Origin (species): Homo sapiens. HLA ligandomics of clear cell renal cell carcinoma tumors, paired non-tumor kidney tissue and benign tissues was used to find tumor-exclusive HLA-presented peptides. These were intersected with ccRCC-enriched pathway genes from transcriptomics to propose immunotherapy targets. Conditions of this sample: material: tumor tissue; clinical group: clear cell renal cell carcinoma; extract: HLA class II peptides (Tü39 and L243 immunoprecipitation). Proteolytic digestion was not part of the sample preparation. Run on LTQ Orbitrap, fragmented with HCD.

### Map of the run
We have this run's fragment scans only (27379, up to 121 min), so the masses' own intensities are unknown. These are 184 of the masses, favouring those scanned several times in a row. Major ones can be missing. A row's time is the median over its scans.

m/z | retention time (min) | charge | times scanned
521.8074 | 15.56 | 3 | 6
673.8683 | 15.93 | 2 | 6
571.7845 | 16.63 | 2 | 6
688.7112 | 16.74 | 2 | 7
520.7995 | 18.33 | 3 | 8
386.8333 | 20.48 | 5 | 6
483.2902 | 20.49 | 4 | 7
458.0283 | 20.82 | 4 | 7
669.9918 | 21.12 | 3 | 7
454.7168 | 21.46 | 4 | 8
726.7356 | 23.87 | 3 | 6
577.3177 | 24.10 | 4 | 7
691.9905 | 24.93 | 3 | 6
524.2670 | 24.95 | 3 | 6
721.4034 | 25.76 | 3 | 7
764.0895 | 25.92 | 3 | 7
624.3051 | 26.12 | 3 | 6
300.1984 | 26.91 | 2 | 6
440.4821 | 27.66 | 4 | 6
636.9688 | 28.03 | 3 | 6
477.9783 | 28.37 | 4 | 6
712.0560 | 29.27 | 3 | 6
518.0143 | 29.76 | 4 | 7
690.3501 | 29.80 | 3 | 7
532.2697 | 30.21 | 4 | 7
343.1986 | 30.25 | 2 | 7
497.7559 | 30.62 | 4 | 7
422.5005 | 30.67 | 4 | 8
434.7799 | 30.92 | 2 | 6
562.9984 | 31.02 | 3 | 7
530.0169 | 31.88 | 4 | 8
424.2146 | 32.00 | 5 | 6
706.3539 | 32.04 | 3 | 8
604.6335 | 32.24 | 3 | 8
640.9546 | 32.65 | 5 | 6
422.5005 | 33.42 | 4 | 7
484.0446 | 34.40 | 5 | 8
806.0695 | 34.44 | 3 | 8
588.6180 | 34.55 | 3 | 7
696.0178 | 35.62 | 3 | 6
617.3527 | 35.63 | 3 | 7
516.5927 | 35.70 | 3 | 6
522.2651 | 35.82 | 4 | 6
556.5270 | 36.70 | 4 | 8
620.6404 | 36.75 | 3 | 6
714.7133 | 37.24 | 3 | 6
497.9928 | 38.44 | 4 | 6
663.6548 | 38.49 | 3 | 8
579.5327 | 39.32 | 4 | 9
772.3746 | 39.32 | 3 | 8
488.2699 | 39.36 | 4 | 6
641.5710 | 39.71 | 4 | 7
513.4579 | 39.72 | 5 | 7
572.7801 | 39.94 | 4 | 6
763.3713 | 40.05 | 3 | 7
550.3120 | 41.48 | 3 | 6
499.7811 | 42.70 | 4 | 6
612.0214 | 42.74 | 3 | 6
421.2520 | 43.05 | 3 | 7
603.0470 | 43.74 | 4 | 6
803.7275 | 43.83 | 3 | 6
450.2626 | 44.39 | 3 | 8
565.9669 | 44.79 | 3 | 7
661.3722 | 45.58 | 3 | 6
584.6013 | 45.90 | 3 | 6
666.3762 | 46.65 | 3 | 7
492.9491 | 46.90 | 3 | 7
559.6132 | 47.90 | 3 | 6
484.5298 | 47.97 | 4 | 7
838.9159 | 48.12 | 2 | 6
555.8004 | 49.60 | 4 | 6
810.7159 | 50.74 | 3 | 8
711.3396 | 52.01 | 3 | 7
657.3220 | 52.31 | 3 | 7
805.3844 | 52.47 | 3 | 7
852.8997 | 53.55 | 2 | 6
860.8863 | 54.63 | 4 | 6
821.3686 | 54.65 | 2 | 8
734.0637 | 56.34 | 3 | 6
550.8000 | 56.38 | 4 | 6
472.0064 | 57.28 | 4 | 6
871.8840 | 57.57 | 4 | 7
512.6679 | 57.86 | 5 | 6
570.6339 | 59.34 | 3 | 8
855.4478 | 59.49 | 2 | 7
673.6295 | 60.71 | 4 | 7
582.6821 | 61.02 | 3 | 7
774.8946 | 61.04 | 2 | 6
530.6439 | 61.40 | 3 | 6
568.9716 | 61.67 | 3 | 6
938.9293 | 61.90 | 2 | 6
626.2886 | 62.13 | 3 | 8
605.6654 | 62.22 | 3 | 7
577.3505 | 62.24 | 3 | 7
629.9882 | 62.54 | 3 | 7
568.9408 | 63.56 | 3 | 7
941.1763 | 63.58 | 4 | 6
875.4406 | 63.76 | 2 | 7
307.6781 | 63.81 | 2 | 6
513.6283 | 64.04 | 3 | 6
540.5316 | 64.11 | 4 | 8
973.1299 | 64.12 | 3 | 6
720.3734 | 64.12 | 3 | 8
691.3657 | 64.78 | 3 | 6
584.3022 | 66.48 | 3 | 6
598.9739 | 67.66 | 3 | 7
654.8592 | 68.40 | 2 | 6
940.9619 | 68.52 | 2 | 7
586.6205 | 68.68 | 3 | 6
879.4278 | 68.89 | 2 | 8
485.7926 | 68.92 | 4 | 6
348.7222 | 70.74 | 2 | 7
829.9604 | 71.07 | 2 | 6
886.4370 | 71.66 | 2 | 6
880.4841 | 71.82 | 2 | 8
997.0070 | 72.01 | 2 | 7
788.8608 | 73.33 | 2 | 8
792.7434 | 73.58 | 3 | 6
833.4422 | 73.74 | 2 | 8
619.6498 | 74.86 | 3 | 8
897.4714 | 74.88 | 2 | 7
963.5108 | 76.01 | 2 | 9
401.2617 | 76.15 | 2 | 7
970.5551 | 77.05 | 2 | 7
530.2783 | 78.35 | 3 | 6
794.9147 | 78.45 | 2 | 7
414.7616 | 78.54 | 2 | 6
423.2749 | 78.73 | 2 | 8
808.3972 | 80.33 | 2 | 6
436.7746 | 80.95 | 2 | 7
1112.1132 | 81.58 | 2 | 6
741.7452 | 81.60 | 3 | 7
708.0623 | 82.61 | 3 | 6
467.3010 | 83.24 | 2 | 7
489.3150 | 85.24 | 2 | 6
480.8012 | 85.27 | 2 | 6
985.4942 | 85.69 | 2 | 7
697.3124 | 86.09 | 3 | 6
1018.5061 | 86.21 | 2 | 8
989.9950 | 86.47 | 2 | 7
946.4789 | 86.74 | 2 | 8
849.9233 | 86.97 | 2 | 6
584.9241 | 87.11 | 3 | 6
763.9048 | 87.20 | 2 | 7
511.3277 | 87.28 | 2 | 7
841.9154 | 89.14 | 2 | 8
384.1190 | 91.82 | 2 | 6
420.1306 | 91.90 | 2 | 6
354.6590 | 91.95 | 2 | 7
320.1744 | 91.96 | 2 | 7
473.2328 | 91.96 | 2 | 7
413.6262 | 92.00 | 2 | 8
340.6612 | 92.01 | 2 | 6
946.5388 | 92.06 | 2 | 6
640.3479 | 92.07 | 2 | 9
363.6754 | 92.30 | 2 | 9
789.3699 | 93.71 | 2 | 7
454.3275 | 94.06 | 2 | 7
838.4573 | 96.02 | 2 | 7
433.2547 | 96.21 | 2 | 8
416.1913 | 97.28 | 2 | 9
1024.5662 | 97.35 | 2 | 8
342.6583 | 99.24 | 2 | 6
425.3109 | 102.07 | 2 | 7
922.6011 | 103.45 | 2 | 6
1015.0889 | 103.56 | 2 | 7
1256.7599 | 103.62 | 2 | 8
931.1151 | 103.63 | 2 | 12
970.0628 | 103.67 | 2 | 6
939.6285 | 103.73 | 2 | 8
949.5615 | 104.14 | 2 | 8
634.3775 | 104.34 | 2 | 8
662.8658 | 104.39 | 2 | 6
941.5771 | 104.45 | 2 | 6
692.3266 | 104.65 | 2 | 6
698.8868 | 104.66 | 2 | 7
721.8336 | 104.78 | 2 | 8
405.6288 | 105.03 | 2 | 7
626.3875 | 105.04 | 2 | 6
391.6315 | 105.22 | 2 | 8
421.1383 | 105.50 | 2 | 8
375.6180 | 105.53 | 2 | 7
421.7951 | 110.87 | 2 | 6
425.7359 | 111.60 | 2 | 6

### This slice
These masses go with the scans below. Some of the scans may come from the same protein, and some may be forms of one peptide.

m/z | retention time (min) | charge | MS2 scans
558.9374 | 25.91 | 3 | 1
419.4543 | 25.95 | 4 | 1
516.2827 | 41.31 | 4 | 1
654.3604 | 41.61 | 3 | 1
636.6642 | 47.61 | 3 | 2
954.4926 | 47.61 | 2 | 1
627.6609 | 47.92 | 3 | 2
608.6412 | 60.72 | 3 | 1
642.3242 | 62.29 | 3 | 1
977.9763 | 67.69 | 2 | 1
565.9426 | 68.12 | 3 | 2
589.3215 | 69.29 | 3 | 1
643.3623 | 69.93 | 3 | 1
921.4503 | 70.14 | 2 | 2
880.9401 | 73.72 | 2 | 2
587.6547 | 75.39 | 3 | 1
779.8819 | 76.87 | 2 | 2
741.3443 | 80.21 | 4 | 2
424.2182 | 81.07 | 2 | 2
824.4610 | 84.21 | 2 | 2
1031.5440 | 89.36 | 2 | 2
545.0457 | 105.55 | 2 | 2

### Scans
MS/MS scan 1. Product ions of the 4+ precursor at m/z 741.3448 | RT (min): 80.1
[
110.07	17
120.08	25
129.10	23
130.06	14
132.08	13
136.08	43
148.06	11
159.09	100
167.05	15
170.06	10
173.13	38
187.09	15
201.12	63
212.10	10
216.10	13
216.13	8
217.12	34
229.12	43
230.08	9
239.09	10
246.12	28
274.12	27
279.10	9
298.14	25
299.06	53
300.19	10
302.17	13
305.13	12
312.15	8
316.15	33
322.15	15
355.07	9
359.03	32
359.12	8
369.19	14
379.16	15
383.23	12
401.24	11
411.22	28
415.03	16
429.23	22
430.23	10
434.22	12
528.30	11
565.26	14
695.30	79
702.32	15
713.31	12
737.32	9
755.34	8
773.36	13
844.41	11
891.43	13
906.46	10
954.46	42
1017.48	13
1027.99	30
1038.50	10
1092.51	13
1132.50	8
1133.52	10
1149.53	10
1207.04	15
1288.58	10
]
Identified fragments: no assignments
Putative peptide: none found

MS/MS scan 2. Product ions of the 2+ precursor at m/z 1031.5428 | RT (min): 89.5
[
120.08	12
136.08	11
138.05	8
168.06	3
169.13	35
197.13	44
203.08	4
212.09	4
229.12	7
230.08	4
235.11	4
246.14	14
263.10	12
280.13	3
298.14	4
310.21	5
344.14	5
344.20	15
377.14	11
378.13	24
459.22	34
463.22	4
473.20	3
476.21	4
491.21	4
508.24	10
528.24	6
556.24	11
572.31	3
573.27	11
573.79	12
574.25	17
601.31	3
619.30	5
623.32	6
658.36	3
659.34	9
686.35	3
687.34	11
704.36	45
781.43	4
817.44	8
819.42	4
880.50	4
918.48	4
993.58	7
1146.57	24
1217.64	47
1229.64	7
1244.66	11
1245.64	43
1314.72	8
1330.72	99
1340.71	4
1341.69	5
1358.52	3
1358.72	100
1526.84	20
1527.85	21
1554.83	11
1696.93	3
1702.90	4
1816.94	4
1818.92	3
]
Identified fragments: 246.14 y2 +NL; 508.24 y4 +FD; 704.36 y6 +PV; 817.44 y7 +L; 1696.93 y15; 203.08 b2 +MA; 619.30 b5 +YPR; 819.42 b7 +IS; 918.48 b8 +V; 1146.57 b10 +NN; 573.79 b10++; 1245.64 b11 +V; 623.32 b11++; 1358.72 b12 +L; 1554.83 b14 +PV; 1816.94 b16 +FD; 229.12 y2-NH3; 344.14 y3-NH3; 491.21 y4-NH3; 686.35 y6-H2O; 687.34 y6-NH3; 1340.71 b12-H2O; 1341.69 b12-NH3; 1217.64 a11; 1330.72 a12; 1526.84 a14; 169.13 internal PV-CO; 197.13 internal PV; 230.08 internal DN; 235.11 internal AY; 263.10 internal FD; 310.21 internal VLP; 344.20 internal PVF; 377.14 internal FDN; 459.22 internal PVFD; 476.21 internal VFDN; 573.27 internal PVFDN; 120.08 imm F; 136.08 imm Y; 1527.85 a14 isotope
Putative peptide: MAYPRISVNNVLPVFDNL (near certain)
Protein: Cathepsin D (CTSD, P07339)

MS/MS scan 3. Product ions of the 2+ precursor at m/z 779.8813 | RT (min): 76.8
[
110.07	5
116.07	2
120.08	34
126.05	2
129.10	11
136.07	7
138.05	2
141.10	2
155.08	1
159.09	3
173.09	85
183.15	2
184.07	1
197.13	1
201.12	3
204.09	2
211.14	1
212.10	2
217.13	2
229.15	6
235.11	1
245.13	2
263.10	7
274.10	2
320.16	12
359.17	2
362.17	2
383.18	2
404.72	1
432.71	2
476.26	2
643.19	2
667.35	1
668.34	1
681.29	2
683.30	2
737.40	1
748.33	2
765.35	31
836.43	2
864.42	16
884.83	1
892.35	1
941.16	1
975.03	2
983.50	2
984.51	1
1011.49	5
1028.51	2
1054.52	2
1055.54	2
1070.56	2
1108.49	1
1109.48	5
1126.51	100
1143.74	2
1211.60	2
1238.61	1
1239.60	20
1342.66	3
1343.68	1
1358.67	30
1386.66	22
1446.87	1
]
Identified fragments: 173.09 y2 +PG; 320.16 y3 +F; 476.26 b4; 765.35 b7 +SSD; 383.18 b7++; 864.42 b8 +V; 432.71 b8++; 1011.49 b9 +F; 1126.51 b10 +D; 1239.60 b11 +I; 1386.66 b12 +F; 155.08 y2-H2O; 748.33 b7-NH3; 1108.49 b10-H2O; 1109.48 b10-NH3; 836.43 a8; 983.50 a9; 1211.60 a11; 1358.67 a12; 217.13 internal FP-CO; 235.11 internal FD-CO; 245.13 internal FP; 263.10 internal FD; 362.17 internal DVF; 120.08 imm F; 136.07 imm Y
Putative peptide: RGVYSSDVFDIFPG (near certain)
Protein: Ceruloplasmin (CP, P00450)

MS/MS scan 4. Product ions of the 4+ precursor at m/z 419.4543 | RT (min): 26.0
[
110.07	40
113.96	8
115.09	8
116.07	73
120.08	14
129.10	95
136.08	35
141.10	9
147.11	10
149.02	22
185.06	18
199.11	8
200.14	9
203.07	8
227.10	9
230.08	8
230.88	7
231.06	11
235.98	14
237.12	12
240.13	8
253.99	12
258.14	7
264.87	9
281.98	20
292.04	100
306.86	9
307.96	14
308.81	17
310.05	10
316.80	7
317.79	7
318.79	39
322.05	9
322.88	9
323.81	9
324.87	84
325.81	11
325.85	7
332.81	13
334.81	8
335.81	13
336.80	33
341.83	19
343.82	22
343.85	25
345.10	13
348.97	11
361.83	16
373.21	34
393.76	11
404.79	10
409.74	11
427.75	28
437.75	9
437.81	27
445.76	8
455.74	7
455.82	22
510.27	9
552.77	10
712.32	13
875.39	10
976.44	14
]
Identified fragments: 147.11 y1 +K; 373.21 y3 +PE; 510.27 y4 +H; 712.32 y6 +SD; 875.39 y7 +Y; 976.44 y8 +T; 552.77 y9++ +K; 129.10 y1-H2O; 258.14 y2-H2O; 110.07 imm H; 136.08 imm Y
Putative peptide: LDDNIKTYSDHPEK (near certain)
Protein: Ceruloplasmin (CP, P00450)

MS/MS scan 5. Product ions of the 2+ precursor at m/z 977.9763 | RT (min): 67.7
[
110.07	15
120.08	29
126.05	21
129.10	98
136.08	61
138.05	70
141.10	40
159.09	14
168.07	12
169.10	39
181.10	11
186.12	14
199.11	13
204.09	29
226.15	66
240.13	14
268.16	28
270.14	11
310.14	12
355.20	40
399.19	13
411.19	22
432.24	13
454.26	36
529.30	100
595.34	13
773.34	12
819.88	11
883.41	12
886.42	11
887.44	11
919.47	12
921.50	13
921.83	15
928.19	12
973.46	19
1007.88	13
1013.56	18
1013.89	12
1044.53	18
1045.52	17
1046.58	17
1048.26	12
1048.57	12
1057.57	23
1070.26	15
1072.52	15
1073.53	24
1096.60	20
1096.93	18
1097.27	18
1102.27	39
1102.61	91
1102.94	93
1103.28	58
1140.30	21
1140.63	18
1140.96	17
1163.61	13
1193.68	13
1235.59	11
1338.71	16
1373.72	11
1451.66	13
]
Identified fragments: 432.24 y4; 529.30 y5 +P; 1044.53 y9; 169.10 b2 +AP; 270.14 b3 +T; 399.19 b4 +E; 141.10 a2; 355.20 internal PKE; 454.26 internal VPKE; 120.08 imm F; 136.08 imm Y; 159.09 imm W
Putative peptide: APTETFTYEWTVPKEVG (very likely)
Protein: Ceruloplasmin (CP, P00450)

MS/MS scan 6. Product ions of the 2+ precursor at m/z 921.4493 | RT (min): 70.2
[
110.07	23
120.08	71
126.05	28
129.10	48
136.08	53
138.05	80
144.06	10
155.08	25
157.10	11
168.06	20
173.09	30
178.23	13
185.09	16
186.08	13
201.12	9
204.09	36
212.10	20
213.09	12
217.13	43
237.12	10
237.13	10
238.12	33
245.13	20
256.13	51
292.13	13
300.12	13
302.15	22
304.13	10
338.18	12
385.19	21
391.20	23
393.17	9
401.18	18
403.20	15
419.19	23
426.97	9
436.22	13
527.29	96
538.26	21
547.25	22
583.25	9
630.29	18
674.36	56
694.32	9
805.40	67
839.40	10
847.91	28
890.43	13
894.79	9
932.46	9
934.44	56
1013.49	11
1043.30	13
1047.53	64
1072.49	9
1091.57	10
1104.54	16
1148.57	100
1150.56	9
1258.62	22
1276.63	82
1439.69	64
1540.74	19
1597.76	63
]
Identified fragments: 173.09 y2 +PG; 527.29 y5 +PRT; 674.36 y6 +F; 805.40 y7 +M; 934.44 y8 +E; 1047.53 y9 +L; 1148.57 y10 +T; 1276.63 y11 +Q; 1439.69 y12 +Y; 1540.74 y13 +T; 1597.76 y14 +G; 847.91 y15++ +P; 245.13 b2 +FP; 302.15 b3 +G; 403.20 b4 +T; 694.32 b6 +YQ; 155.08 y2-H2O; 256.13 y3-H2O; 1258.62 y11-H2O; 839.40 y15-NH3++; 385.19 b4-H2O; 217.13 a2; 292.13 internal YQ; 393.17 internal TYQ; 419.19 internal PGTY; 547.25 internal PGTYQ; 120.08 imm F; 136.08 imm Y
Putative peptide: FPGTYQTLEMFPRTPG (near certain)
Protein: Ceruloplasmin (CP, P00450)

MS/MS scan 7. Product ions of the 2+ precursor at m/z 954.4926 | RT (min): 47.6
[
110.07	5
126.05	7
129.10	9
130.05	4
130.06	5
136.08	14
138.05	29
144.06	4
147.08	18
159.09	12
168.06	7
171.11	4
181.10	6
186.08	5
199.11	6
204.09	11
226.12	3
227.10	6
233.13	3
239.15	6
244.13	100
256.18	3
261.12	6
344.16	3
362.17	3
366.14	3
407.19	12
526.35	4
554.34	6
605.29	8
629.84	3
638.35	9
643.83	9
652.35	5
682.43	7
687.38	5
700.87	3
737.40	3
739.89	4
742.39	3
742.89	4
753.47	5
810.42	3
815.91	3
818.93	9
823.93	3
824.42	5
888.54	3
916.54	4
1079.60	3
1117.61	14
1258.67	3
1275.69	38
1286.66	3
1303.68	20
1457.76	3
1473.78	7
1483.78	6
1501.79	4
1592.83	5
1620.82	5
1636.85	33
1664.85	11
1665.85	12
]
Identified fragments: 147.08 y1 +Q; 244.13 y2 +P; 407.19 y3 +Y; 605.29 y5 +PT; 256.18 b2 +VR; 554.34 b5 +QGL; 682.43 b6 +K; 753.47 b7 +A; 916.54 b8 +Y; 1117.61 b10 +SN; 1303.68 b11 +W; 652.35 b11++; 700.87 b12++ +P; 1501.79 b13 +T; 1664.85 b14 +Y; 130.05 y1-NH3; 226.12 y2-H2O; 227.10 y2-NH3; 239.15 b2-NH3; 1286.66 b11-NH3; 643.83 b11-NH3++; 1483.78 b13-H2O; 742.39 b13-H2O++; 742.89 b13-NH3++; 823.93 b14-H2O++; 824.42 b14-NH3++; 526.35 a5; 888.54 a8; 1275.69 a11; 1473.78 a13; 1636.85 a14; 171.11 internal GL; 181.10 internal PT-H2O; 199.11 internal PT; 233.13 internal YP-CO; 261.12 internal YP; 344.16 internal PTY-H2O; 362.17 internal PTY; 136.08 imm Y; 159.09 imm W; 1665.85 b14 isotope
Putative peptide: VRQGLKAYSNWPTYPQ (near certain)
Protein: Glutaredoxin-3 (GLRX3, O76003)

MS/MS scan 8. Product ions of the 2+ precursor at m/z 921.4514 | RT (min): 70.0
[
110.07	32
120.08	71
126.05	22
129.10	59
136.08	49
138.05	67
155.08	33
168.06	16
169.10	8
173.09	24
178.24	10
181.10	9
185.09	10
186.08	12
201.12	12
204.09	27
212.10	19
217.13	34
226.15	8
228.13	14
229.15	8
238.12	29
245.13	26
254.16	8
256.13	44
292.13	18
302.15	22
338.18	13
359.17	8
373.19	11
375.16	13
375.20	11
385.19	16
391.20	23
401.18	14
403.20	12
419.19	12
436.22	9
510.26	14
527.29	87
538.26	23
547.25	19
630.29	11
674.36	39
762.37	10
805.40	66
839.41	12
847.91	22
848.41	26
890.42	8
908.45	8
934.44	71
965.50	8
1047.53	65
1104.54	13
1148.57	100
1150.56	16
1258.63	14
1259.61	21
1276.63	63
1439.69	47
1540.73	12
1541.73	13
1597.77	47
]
Same precursor as scan 6 and at about the same time. Recurring here: that scan's y8, y9, y10, y11, y12, y13, y14 and y15++.
Identified fragments: 173.09 y2 +PG; 527.29 y5 +PRT; 674.36 y6 +F; 805.40 y7 +M; 934.44 y8 +E; 1047.53 y9 +L; 1148.57 y10 +T; 1276.63 y11 +Q; 1439.69 y12 +Y; 1540.73 y13 +T; 1597.77 y14 +G; 847.91 y15++ +P; 245.13 b2 +FP; 302.15 b3 +G; 403.20 b4 +T; 908.45 b8; 155.08 y2-H2O; 256.13 y3-H2O; 510.26 y5-NH3; 1258.63 y11-H2O; 1259.61 y11-NH3; 385.19 b4-H2O; 217.13 a2; 375.20 a4; 254.16 internal PR; 292.13 internal YQ; 419.19 internal PGTY; 547.25 internal PGTYQ; 120.08 imm F; 136.08 imm Y; 848.41 y15++ isotope; 1541.73 y13 isotope
Putative peptide: FPGTYQTLEMFPRTPG (near certain)
Protein: Ceruloplasmin (CP, P00450)

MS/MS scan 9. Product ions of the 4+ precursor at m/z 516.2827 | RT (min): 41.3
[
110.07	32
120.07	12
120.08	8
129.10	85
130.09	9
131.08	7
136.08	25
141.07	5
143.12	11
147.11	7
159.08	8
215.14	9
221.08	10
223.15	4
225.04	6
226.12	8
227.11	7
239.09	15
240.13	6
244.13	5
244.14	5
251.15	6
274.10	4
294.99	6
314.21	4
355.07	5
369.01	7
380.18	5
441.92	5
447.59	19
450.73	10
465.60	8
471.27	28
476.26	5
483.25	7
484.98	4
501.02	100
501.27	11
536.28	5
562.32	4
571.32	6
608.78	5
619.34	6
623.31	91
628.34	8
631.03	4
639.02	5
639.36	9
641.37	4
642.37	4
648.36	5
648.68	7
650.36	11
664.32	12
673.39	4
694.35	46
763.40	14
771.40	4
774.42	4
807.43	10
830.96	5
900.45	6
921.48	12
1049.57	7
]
Identified fragments: 120.07 y1 +T; 380.18 y3 +PY; 536.28 y4 +R; 623.31 y5 +S; 694.35 y6 +A; 807.43 y7 +L; 921.48 y8 +N; 1049.57 y9 +K; 650.36 y11++ +HL; 830.96 y14++ +VYV; 159.08 b2 +TG; 274.10 b3 +D; 501.27 b5 +KV; 664.32 b6 +Y; 763.40 b7 +V; 900.45 b8 +H; 450.73 b8++; 571.32 b10++ +LK; 628.34 b11++ +N; 141.07 b2-H2O; 483.25 b5-H2O; 562.32 b10-H2O++; 619.34 b11-H2O++; 131.08 a2; 223.15 internal HL-CO; 244.13 internal DK; 244.14 internal SR; 251.15 internal HL; 110.07 imm H; 136.08 imm Y
Putative peptide: TGDKVYVHLKNLASRPYT (near certain)
Protein: Ceruloplasmin (CP, P00450)

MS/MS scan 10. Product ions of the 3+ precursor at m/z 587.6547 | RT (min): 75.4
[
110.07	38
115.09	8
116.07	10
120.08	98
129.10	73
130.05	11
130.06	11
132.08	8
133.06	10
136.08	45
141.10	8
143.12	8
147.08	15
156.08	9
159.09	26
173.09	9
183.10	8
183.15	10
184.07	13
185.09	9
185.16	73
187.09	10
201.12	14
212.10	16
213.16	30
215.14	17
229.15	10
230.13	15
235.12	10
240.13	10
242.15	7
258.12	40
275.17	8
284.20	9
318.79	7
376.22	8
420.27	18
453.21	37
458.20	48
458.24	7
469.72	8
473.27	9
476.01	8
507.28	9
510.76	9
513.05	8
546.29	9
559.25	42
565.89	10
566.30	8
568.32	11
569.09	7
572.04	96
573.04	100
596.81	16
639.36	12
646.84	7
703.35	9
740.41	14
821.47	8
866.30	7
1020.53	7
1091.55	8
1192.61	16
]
Identified fragments: 453.21 y4; 566.30 y5 +I; 703.35 y6 +H; 1020.53 y9 +GFL; 510.76 y9++; 1091.55 y10 +A; 546.29 y10++; 1192.61 y11 +T; 596.81 y11++; 213.16 b2 +LV; 284.20 b3 +A; 130.05 y1-H2O; 185.16 a2; 458.24 internal AWVT; 110.07 imm H; 120.08 imm F; 159.09 imm W
Putative peptide: LVAWVTAGFLHIPHAE (near certain)
Protein: Amine oxidase [copper-containing] 3 (AOC3, Q16853)

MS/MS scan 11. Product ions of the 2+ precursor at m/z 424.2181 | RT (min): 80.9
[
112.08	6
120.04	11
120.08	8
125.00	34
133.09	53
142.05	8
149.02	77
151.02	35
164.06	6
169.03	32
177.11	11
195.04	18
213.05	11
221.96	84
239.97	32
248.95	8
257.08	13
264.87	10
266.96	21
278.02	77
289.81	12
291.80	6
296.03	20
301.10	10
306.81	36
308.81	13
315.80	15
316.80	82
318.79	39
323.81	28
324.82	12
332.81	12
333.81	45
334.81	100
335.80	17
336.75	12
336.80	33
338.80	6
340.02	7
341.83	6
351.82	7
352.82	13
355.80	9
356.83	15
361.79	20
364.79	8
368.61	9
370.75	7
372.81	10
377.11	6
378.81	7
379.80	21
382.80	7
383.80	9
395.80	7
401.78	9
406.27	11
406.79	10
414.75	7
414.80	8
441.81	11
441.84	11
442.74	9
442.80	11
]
Identified fragments: no assignments
Putative peptide: no confident match

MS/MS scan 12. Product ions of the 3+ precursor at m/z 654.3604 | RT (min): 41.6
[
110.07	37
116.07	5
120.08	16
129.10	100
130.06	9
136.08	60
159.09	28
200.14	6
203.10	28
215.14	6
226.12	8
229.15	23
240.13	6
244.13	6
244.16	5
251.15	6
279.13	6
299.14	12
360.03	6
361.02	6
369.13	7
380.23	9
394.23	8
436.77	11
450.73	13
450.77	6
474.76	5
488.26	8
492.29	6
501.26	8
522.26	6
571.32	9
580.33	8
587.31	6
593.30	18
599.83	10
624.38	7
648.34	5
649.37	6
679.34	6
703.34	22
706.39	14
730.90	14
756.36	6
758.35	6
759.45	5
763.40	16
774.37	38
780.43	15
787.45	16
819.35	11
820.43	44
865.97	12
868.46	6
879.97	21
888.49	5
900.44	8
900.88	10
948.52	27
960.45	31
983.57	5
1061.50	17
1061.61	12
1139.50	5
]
Against scan 9, this peptide measures about 101.04 Da lighter. Shared peaks include that scan's b5, b7, b8++ and b10++. Shifted by that mass: that scan's y3 to 279.13 (y2 here), y5 to 522.26 (y4 here), y6 to 593.30 (y5 here), y7 to 706.39 (y6 here), y8 to 820.43 (y7 here).
Identified fragments: 279.13 y2 +PY; 522.26 y4 +SR; 593.30 y5 +A; 706.39 y6 +L; 820.43 y7 +N; 948.52 y8 +K; 474.76 y8++; 1061.61 y9 +L; 599.83 y10++ +H; 649.37 y11++ +V; 730.90 y12++ +Y; 780.43 y13++ +V; 501.26 b5; 763.40 b7 +YV; 450.73 b8++ +H; 571.32 b10++ +LK; 110.07 imm H; 136.08 imm Y
Putative peptide: TGDKVYVHLKNLASRPY (near certain)
Protein: Ceruloplasmin (CP, P00450)
Another precursor seems to contribute: LPREKYLTWASRQEPS [z=3] - 203.10 y2; 624.38 b5; 703.34 y6; 774.37 y7; 787.45 b6; 960.45 y8; 1061.50 y9

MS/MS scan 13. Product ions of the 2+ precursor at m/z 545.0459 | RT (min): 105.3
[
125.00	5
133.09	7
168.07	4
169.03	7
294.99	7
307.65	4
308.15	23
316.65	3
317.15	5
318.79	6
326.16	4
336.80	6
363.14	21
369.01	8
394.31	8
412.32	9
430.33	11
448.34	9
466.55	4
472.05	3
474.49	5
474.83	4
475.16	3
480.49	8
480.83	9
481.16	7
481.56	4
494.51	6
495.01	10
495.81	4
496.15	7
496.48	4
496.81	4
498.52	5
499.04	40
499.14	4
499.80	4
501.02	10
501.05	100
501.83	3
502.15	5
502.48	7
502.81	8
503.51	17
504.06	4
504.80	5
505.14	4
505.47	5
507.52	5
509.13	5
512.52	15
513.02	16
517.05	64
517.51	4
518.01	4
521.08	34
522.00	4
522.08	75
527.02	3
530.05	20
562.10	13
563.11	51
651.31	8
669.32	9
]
Identified fragments: no assignments
Putative peptide: unassigned

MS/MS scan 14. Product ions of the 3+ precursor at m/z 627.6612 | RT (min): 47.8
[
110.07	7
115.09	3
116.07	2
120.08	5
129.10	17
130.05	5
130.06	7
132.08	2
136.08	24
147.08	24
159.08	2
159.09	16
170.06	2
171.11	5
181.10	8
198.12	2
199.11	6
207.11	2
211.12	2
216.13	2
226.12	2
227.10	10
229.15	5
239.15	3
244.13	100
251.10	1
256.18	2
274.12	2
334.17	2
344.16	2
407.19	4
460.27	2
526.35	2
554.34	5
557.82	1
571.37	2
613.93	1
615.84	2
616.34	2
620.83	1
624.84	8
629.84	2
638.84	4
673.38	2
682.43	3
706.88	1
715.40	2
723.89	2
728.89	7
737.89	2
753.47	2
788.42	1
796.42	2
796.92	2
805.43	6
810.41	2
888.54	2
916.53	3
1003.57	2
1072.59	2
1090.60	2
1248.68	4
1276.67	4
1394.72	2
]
Identified fragments: 147.08 y1 +Q; 244.13 y2 +P; 407.19 y3 +Y; 256.18 b2 +VR; 554.34 b5 +QGL; 682.43 b6 +K; 753.47 b7 +A; 916.53 b8 +Y; 1003.57 b9 +S; 1090.60 b10 +S; 1276.67 b11 +W; 638.84 b11++; 737.89 b13++ +PT; 130.05 y1-NH3; 226.12 y2-H2O; 227.10 y2-NH3; 239.15 b2-NH3; 120.08 b2-NH3++; 1072.59 b10-H2O; 629.84 b11-H2O++; 728.89 b13-H2O++; 810.41 b14-H2O++; 526.35 a5; 888.54 a8; 1248.68 a11; 171.11 internal GL; 181.10 internal PT-H2O; 199.11 internal PT; 251.10 internal YS; 274.12 internal SW; 136.08 imm Y; 159.09 imm W
Putative peptide: VRQGLKAYSSWPTYPQ (near certain)
Protein: Glutaredoxin-3 (GLRX3, O76003)

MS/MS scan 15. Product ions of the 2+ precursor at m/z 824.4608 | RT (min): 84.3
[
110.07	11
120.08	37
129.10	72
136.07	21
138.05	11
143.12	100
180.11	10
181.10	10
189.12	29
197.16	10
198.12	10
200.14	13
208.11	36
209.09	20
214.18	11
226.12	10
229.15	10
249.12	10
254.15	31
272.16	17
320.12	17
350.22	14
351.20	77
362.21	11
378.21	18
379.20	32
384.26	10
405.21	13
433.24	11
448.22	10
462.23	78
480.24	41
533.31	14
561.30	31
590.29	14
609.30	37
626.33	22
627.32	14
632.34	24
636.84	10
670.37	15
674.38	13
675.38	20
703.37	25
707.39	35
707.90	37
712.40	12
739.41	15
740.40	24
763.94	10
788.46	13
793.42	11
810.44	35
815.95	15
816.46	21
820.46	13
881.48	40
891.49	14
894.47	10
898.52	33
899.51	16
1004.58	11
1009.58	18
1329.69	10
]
Identified fragments: 189.12 y2 +LG; 820.46 y8; 891.49 y9 +A; 1004.58 y10 +I; 226.12 b2 +QP; 674.38 y13-H2O++; 208.11 b2-H2O; 209.09 b2-NH3; 378.21 b4-H2O; 379.20 b4-NH3; 480.24 b5-NH3; 626.33 b6-H2O; 627.32 b6-NH3; 739.41 b7-H2O; 740.40 b7-NH3; 810.44 b8-H2O; 881.48 b9-H2O; 1009.58 b10-H2O; 1329.69 b13-NH3; 198.12 a2; 815.95 prec-NH3++; 254.15 internal GIT-H2O; 272.16 internal GIT; 320.12 internal FDG; 362.21 internal ITF; 433.24 internal TFIA; 448.22 internal KFDG; 462.23 internal AKFD; 120.08 imm F; 816.46 prec-NH3++ isotope
Putative peptide: QPGITFIAAKFDGILG (very likely)
Protein: Cathepsin D (CTSD, P07339)

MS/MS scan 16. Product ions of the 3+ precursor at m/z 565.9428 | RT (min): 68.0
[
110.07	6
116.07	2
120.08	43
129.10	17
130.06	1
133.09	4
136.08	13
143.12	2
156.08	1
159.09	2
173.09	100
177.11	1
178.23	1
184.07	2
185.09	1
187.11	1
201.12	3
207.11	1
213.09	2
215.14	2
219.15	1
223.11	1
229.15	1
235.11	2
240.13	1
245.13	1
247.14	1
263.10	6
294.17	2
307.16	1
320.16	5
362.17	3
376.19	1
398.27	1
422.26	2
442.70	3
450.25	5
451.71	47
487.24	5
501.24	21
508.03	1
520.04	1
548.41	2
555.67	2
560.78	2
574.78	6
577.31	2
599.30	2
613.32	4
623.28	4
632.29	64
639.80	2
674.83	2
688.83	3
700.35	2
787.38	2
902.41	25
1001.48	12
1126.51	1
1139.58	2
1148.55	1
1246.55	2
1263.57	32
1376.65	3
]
Relative to scan 3, this peptide measures about 137.06 Da heavier. The peaks in common include that scan's y2 and y3. Shifted by that mass, divided by the ion's charge: scan 3's b4 to 613.32 (b5 here), b7 to 902.41 (b8 here), b7++ to 451.71 (b8++ here), b8 to 1001.48 (b9 here), b8++ to 501.24 (b9++ here).
Identified fragments: 173.09 y2 +PG; 320.16 y3 +F; 1246.55 y11; 294.17 b2 +HR; 450.25 b4 +GV; 613.32 b5 +Y; 307.16 b5++; 700.35 b6 +S; 787.38 b7 +S; 902.41 b8 +D; 451.71 b8++; 1001.48 b9 +V; 501.24 b9++; 1148.55 b10 +F; 574.78 b10++; 1263.57 b11 +D; 632.29 b11++; 1376.65 b12 +I; 688.83 b12++; 442.70 b8-H2O++; 623.28 b11-H2O++; 422.26 a4; 219.15 internal VF-CO; 235.11 internal FD-CO; 245.13 internal FP; 247.14 internal VF; 263.10 internal FD; 362.17 internal DVF; 376.19 internal FDI; 110.07 imm H; 120.08 imm F; 136.08 imm Y
Putative peptide: HRGVYSSDVFDIFPG (near certain)
Protein: Ceruloplasmin (CP, P00450)

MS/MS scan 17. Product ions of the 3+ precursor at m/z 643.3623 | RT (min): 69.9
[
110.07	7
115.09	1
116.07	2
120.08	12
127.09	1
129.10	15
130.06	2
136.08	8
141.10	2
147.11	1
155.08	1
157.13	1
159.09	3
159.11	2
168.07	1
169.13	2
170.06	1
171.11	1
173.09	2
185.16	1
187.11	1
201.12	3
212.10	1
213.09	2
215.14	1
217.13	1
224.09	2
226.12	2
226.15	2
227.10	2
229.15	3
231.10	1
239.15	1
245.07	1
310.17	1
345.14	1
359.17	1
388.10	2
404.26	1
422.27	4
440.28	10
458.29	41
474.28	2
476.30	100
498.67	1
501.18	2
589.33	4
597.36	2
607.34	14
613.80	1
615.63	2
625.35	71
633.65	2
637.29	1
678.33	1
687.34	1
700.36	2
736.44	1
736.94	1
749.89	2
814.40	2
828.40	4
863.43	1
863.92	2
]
Identified fragments: no assignments
Putative peptide: unassigned

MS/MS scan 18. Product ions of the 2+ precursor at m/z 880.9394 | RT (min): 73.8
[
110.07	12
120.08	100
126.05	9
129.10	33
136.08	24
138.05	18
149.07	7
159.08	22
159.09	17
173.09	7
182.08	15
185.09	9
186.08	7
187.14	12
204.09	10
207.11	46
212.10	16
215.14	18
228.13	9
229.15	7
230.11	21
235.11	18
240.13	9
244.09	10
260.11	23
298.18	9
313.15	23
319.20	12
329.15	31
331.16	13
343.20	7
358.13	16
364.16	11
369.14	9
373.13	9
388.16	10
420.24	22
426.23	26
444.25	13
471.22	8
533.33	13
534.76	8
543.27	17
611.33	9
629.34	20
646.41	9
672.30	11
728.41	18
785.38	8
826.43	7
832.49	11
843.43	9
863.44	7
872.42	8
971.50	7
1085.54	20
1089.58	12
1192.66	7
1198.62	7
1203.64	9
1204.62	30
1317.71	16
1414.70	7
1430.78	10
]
Identified fragments: 182.08 y1 +Y; 329.15 y2 +F; 260.11 b2 +MQ; 388.16 b3 +Q; 629.34 b5 +KL; 728.41 b6 +V; 843.43 b7 +D; 971.50 b8 +Q; 1085.54 b9 +N; 543.27 b9++; 1198.62 b10 +I; 611.33 b5-H2O; 534.76 b9-NH3++; 1414.70 b12-H2O; 872.42 prec-NH3++; 358.13 internal DQN; 471.22 internal DQNI; 120.08 imm F; 136.08 imm Y
Putative peptide: MQQKLVDQNIFSFY (near certain)
Protein: Cathepsin D (CTSD, P07339)

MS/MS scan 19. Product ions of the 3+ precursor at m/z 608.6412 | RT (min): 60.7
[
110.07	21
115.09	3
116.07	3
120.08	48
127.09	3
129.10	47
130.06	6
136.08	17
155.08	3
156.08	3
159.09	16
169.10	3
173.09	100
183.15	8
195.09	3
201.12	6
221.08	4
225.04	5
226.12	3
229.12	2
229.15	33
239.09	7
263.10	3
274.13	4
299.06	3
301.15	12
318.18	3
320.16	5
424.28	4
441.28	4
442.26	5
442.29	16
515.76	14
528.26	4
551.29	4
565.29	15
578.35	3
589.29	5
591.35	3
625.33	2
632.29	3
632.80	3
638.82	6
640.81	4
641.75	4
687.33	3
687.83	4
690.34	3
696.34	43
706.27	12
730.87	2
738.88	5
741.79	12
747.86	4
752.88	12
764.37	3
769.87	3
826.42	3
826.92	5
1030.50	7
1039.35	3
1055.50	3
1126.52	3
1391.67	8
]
Against scan 16, this peptide measures about 128.10 Da heavier. Recurring here: that scan's y2 and y3. Shifted by that mass, divided by the ion's charge: scan 16's b4 to 578.35 (b5 here), b8 to 1030.50 (b9 here), b8++ to 515.76 (b9++ here), b9++ to 565.29 (b10++ here), b10++ to 638.82 (b11++ here).
Identified fragments: 173.09 y2 +PG; 320.16 y3 +F; 578.35 b5; 1030.50 b9; 515.76 b9++; 565.29 b10++ +V; 638.82 b11++ +F; 1391.67 b12 +D; 696.34 b12++; 752.88 b13++ +I; 826.42 b14++ +F; 155.08 y2-H2O; 687.33 b12-H2O++; 687.83 b12-NH3++; 201.12 internal DI-CO; 229.12 internal DI; 263.10 internal FD; 110.07 imm H; 120.08 imm F; 136.08 imm Y; 826.92 b14++ isotope
Putative peptide: KHRGVYSSDVFDIFPG (very likely)
Protein: Ceruloplasmin (CP, P00450)

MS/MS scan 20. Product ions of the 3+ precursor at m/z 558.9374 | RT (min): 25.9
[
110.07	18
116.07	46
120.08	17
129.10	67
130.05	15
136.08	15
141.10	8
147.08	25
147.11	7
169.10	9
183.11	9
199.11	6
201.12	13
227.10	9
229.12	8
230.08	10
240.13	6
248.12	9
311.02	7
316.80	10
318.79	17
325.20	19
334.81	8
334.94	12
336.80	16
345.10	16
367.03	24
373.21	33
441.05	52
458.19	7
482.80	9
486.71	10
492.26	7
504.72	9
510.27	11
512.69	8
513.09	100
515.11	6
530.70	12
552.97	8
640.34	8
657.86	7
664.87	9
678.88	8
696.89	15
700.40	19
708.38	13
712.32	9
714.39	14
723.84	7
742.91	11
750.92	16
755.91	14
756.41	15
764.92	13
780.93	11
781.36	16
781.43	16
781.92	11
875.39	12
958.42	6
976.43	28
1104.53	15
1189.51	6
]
Same neutral mass as scan 4, at another charge and at about the same time. The peaks in common include that scan's y1, y3, y4, y6, y7 and y8.
Identified fragments: 147.11 y1 +K; 373.21 y3 +PE; 510.27 y4 +H; 712.32 y6 +SD; 875.39 y7 +Y; 976.43 y8 +T; 1104.53 y9 +K; 723.84 y12++ +DNI; 781.36 y13++ +D; 229.12 b2 +LD; 458.19 b4 +DN; 129.10 y1-H2O; 492.26 y4-H2O; 958.42 y8-H2O; 201.12 a2; 345.10 internal DDN; 110.07 imm H; 136.08 imm Y
Putative peptide: LDDNIKTYSDHPEK (near certain)
Protein: Ceruloplasmin (CP, P00450)

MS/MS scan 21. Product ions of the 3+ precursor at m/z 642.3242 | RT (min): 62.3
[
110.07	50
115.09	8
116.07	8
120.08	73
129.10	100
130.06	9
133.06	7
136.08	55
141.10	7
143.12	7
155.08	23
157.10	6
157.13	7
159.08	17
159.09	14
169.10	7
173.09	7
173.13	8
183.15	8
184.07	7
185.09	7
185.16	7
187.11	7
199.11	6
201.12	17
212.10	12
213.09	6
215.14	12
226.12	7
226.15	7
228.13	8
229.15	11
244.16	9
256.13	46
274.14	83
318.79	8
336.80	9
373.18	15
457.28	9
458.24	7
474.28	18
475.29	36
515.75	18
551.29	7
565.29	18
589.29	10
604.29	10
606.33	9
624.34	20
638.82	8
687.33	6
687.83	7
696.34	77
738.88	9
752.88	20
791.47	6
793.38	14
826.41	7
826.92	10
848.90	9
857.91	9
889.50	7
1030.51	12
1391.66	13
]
Against scan 19, this peptide measures about 101.05 Da heavier. Shared peaks include scan 19's b9, b9++, b10++, b11++, b12, b12++, b13++ and b14++. Shifted by that mass: scan 19's y2 to 274.14 (y3 here).
Identified fragments: 274.14 y3 +PGT; 458.24 b8++; 1030.51 b9 +D; 515.75 b9++; 565.29 b10++ +V; 638.82 b11++ +F; 1391.66 b12 +D; 696.34 b12++; 752.88 b13++ +I; 826.41 b14++ +F; 159.08 y2-H2O; 256.13 y3-H2O; 687.33 b12-H2O++; 687.83 b12-NH3++; 129.10 internal GV-CO; 155.08 internal PG; 157.10 internal GV; 110.07 imm H; 120.08 imm F; 136.08 imm Y; 826.92 b14++ isotope
Putative peptide: KHRGVYSSDVFDIFPGT (very likely)
Protein: Ceruloplasmin (CP, P00450)

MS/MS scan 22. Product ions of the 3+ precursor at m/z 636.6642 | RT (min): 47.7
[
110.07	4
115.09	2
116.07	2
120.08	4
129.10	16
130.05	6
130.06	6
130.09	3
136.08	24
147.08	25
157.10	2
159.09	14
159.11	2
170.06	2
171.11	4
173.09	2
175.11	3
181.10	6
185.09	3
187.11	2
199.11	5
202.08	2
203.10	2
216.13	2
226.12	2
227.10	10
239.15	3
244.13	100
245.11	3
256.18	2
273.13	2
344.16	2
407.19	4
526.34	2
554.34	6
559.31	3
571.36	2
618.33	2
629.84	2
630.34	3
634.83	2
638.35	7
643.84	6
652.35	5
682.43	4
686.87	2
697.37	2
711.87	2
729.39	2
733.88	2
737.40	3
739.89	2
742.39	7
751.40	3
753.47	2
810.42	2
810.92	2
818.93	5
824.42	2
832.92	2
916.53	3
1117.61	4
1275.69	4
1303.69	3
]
The same neutral mass as scan 7, in a different charge state and at about the same time. The peaks in common include scan 7's b7, b8, b10, b11, b11++, y1, y2 and y3.
Identified fragments: 147.08 y1 +Q; 244.13 y2 +P; 407.19 y3 +Y; 256.18 b2 +VR; 554.34 b5 +QGL; 682.43 b6 +K; 753.47 b7 +A; 916.53 b8 +Y; 1117.61 b10 +SN; 559.31 b10++; 1303.69 b11 +W; 652.35 b11++; 751.40 b13++ +PT; 832.92 b14++ +Y; 130.05 y1-NH3; 226.12 y2-H2O; 227.10 y2-NH3; 239.15 b2-NH3; 120.08 b2-NH3++; 643.84 b11-NH3++; 742.39 b13-H2O++; 824.42 b14-NH3++; 526.34 a5; 1275.69 a11; 171.11 internal GL; 181.10 internal PT-H2O; 199.11 internal PT; 202.08 internal SN; 136.08 imm Y; 159.09 imm W
Putative peptide: VRQGLKAYSNWPTYPQ (near certain)
Protein: Glutaredoxin-3 (GLRX3, O76003)

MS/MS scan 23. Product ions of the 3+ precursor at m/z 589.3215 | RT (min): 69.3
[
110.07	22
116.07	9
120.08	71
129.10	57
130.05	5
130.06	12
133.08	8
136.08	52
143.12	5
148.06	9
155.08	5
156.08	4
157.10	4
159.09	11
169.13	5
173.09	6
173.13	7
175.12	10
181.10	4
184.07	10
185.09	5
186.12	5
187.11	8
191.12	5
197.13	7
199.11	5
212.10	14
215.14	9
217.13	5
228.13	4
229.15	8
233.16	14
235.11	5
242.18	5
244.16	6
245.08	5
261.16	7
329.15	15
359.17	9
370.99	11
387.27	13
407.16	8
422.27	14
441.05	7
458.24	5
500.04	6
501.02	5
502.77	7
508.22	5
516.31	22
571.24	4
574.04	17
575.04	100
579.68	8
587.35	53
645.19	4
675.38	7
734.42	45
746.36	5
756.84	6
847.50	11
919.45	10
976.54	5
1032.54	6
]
Identified fragments: 175.12 y1 +R; 387.27 y3 +IV; 516.31 y4 +E; 587.35 y5 +A; 734.42 y6 +F; 847.50 y7 +L; 976.54 y8 +E; 675.38 b6; 919.45 b8 +DE; 1032.54 b9 +L; 199.11 b2-NH3; 120.08 imm F
Putative peptide: KSKTMVDELFAEIVR (near certain)
Protein: Ras-related protein Rap-2a (RAP2A, P10114)

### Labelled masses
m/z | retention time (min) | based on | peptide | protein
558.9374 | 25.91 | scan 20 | LDDNIKTYSDHPEK | CP
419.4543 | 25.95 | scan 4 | LDDNIKTYSDHPEK | CP
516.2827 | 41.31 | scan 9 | TGDKVYVHLKNLASRPYT | CP
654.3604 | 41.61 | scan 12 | TGDKVYVHLKNLASRPY | CP
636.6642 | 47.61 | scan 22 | VRQGLKAYSNWPTYPQ | GLRX3
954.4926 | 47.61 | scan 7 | VRQGLKAYSNWPTYPQ | GLRX3
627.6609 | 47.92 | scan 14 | VRQGLKAYSSWPTYPQ | GLRX3
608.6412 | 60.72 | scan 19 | KHRGVYSSDVFDIFPG | CP
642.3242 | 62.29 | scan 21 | KHRGVYSSDVFDIFPGT | CP
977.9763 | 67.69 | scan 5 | APTETFTYEWTVPKEVG | CP
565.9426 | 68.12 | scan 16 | HRGVYSSDVFDIFPG | CP
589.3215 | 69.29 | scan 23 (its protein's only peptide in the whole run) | KSKTMVDELFAEIVR | RAP2A (rests on one peptide)
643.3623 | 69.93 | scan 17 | unassigned | -
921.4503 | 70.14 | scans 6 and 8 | FPGTYQTLEMFPRTPG | CP
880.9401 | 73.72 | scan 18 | MQQKLVDQNIFSFY | CTSD
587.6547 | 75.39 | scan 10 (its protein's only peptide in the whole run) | LVAWVTAGFLHIPHAE | AOC3 (rests on one peptide)
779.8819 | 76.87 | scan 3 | RGVYSSDVFDIFPG | CP
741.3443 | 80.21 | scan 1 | unassigned | -
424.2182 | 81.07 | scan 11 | unassigned | -
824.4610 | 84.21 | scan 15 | QPGITFIAAKFDGILG | CTSD
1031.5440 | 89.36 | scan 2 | MAYPRISVNNVLPVFDNL | CTSD
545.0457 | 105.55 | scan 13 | unassigned | -

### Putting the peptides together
- Scans 2, 15 and 18: 3 peptides of Cathepsin D (CTSD, P07339). These scans cover residues 185-232 of its 412 residues.
- Scans 3, 4, 5, 6, 8, 9, 12, 16, 19, 20 and 21: 9 peptides of Ceruloplasmin (CP, P00450). These scans cover residues 101-118, 510-526, 931-944 and 1006-1034 of its 1065 residues.
- Scans 7, 14 and 22: 2 peptides of Glutaredoxin-3 (GLRX3, O76003). These scans cover residues 187-202 and 289-304 of its 335 residues.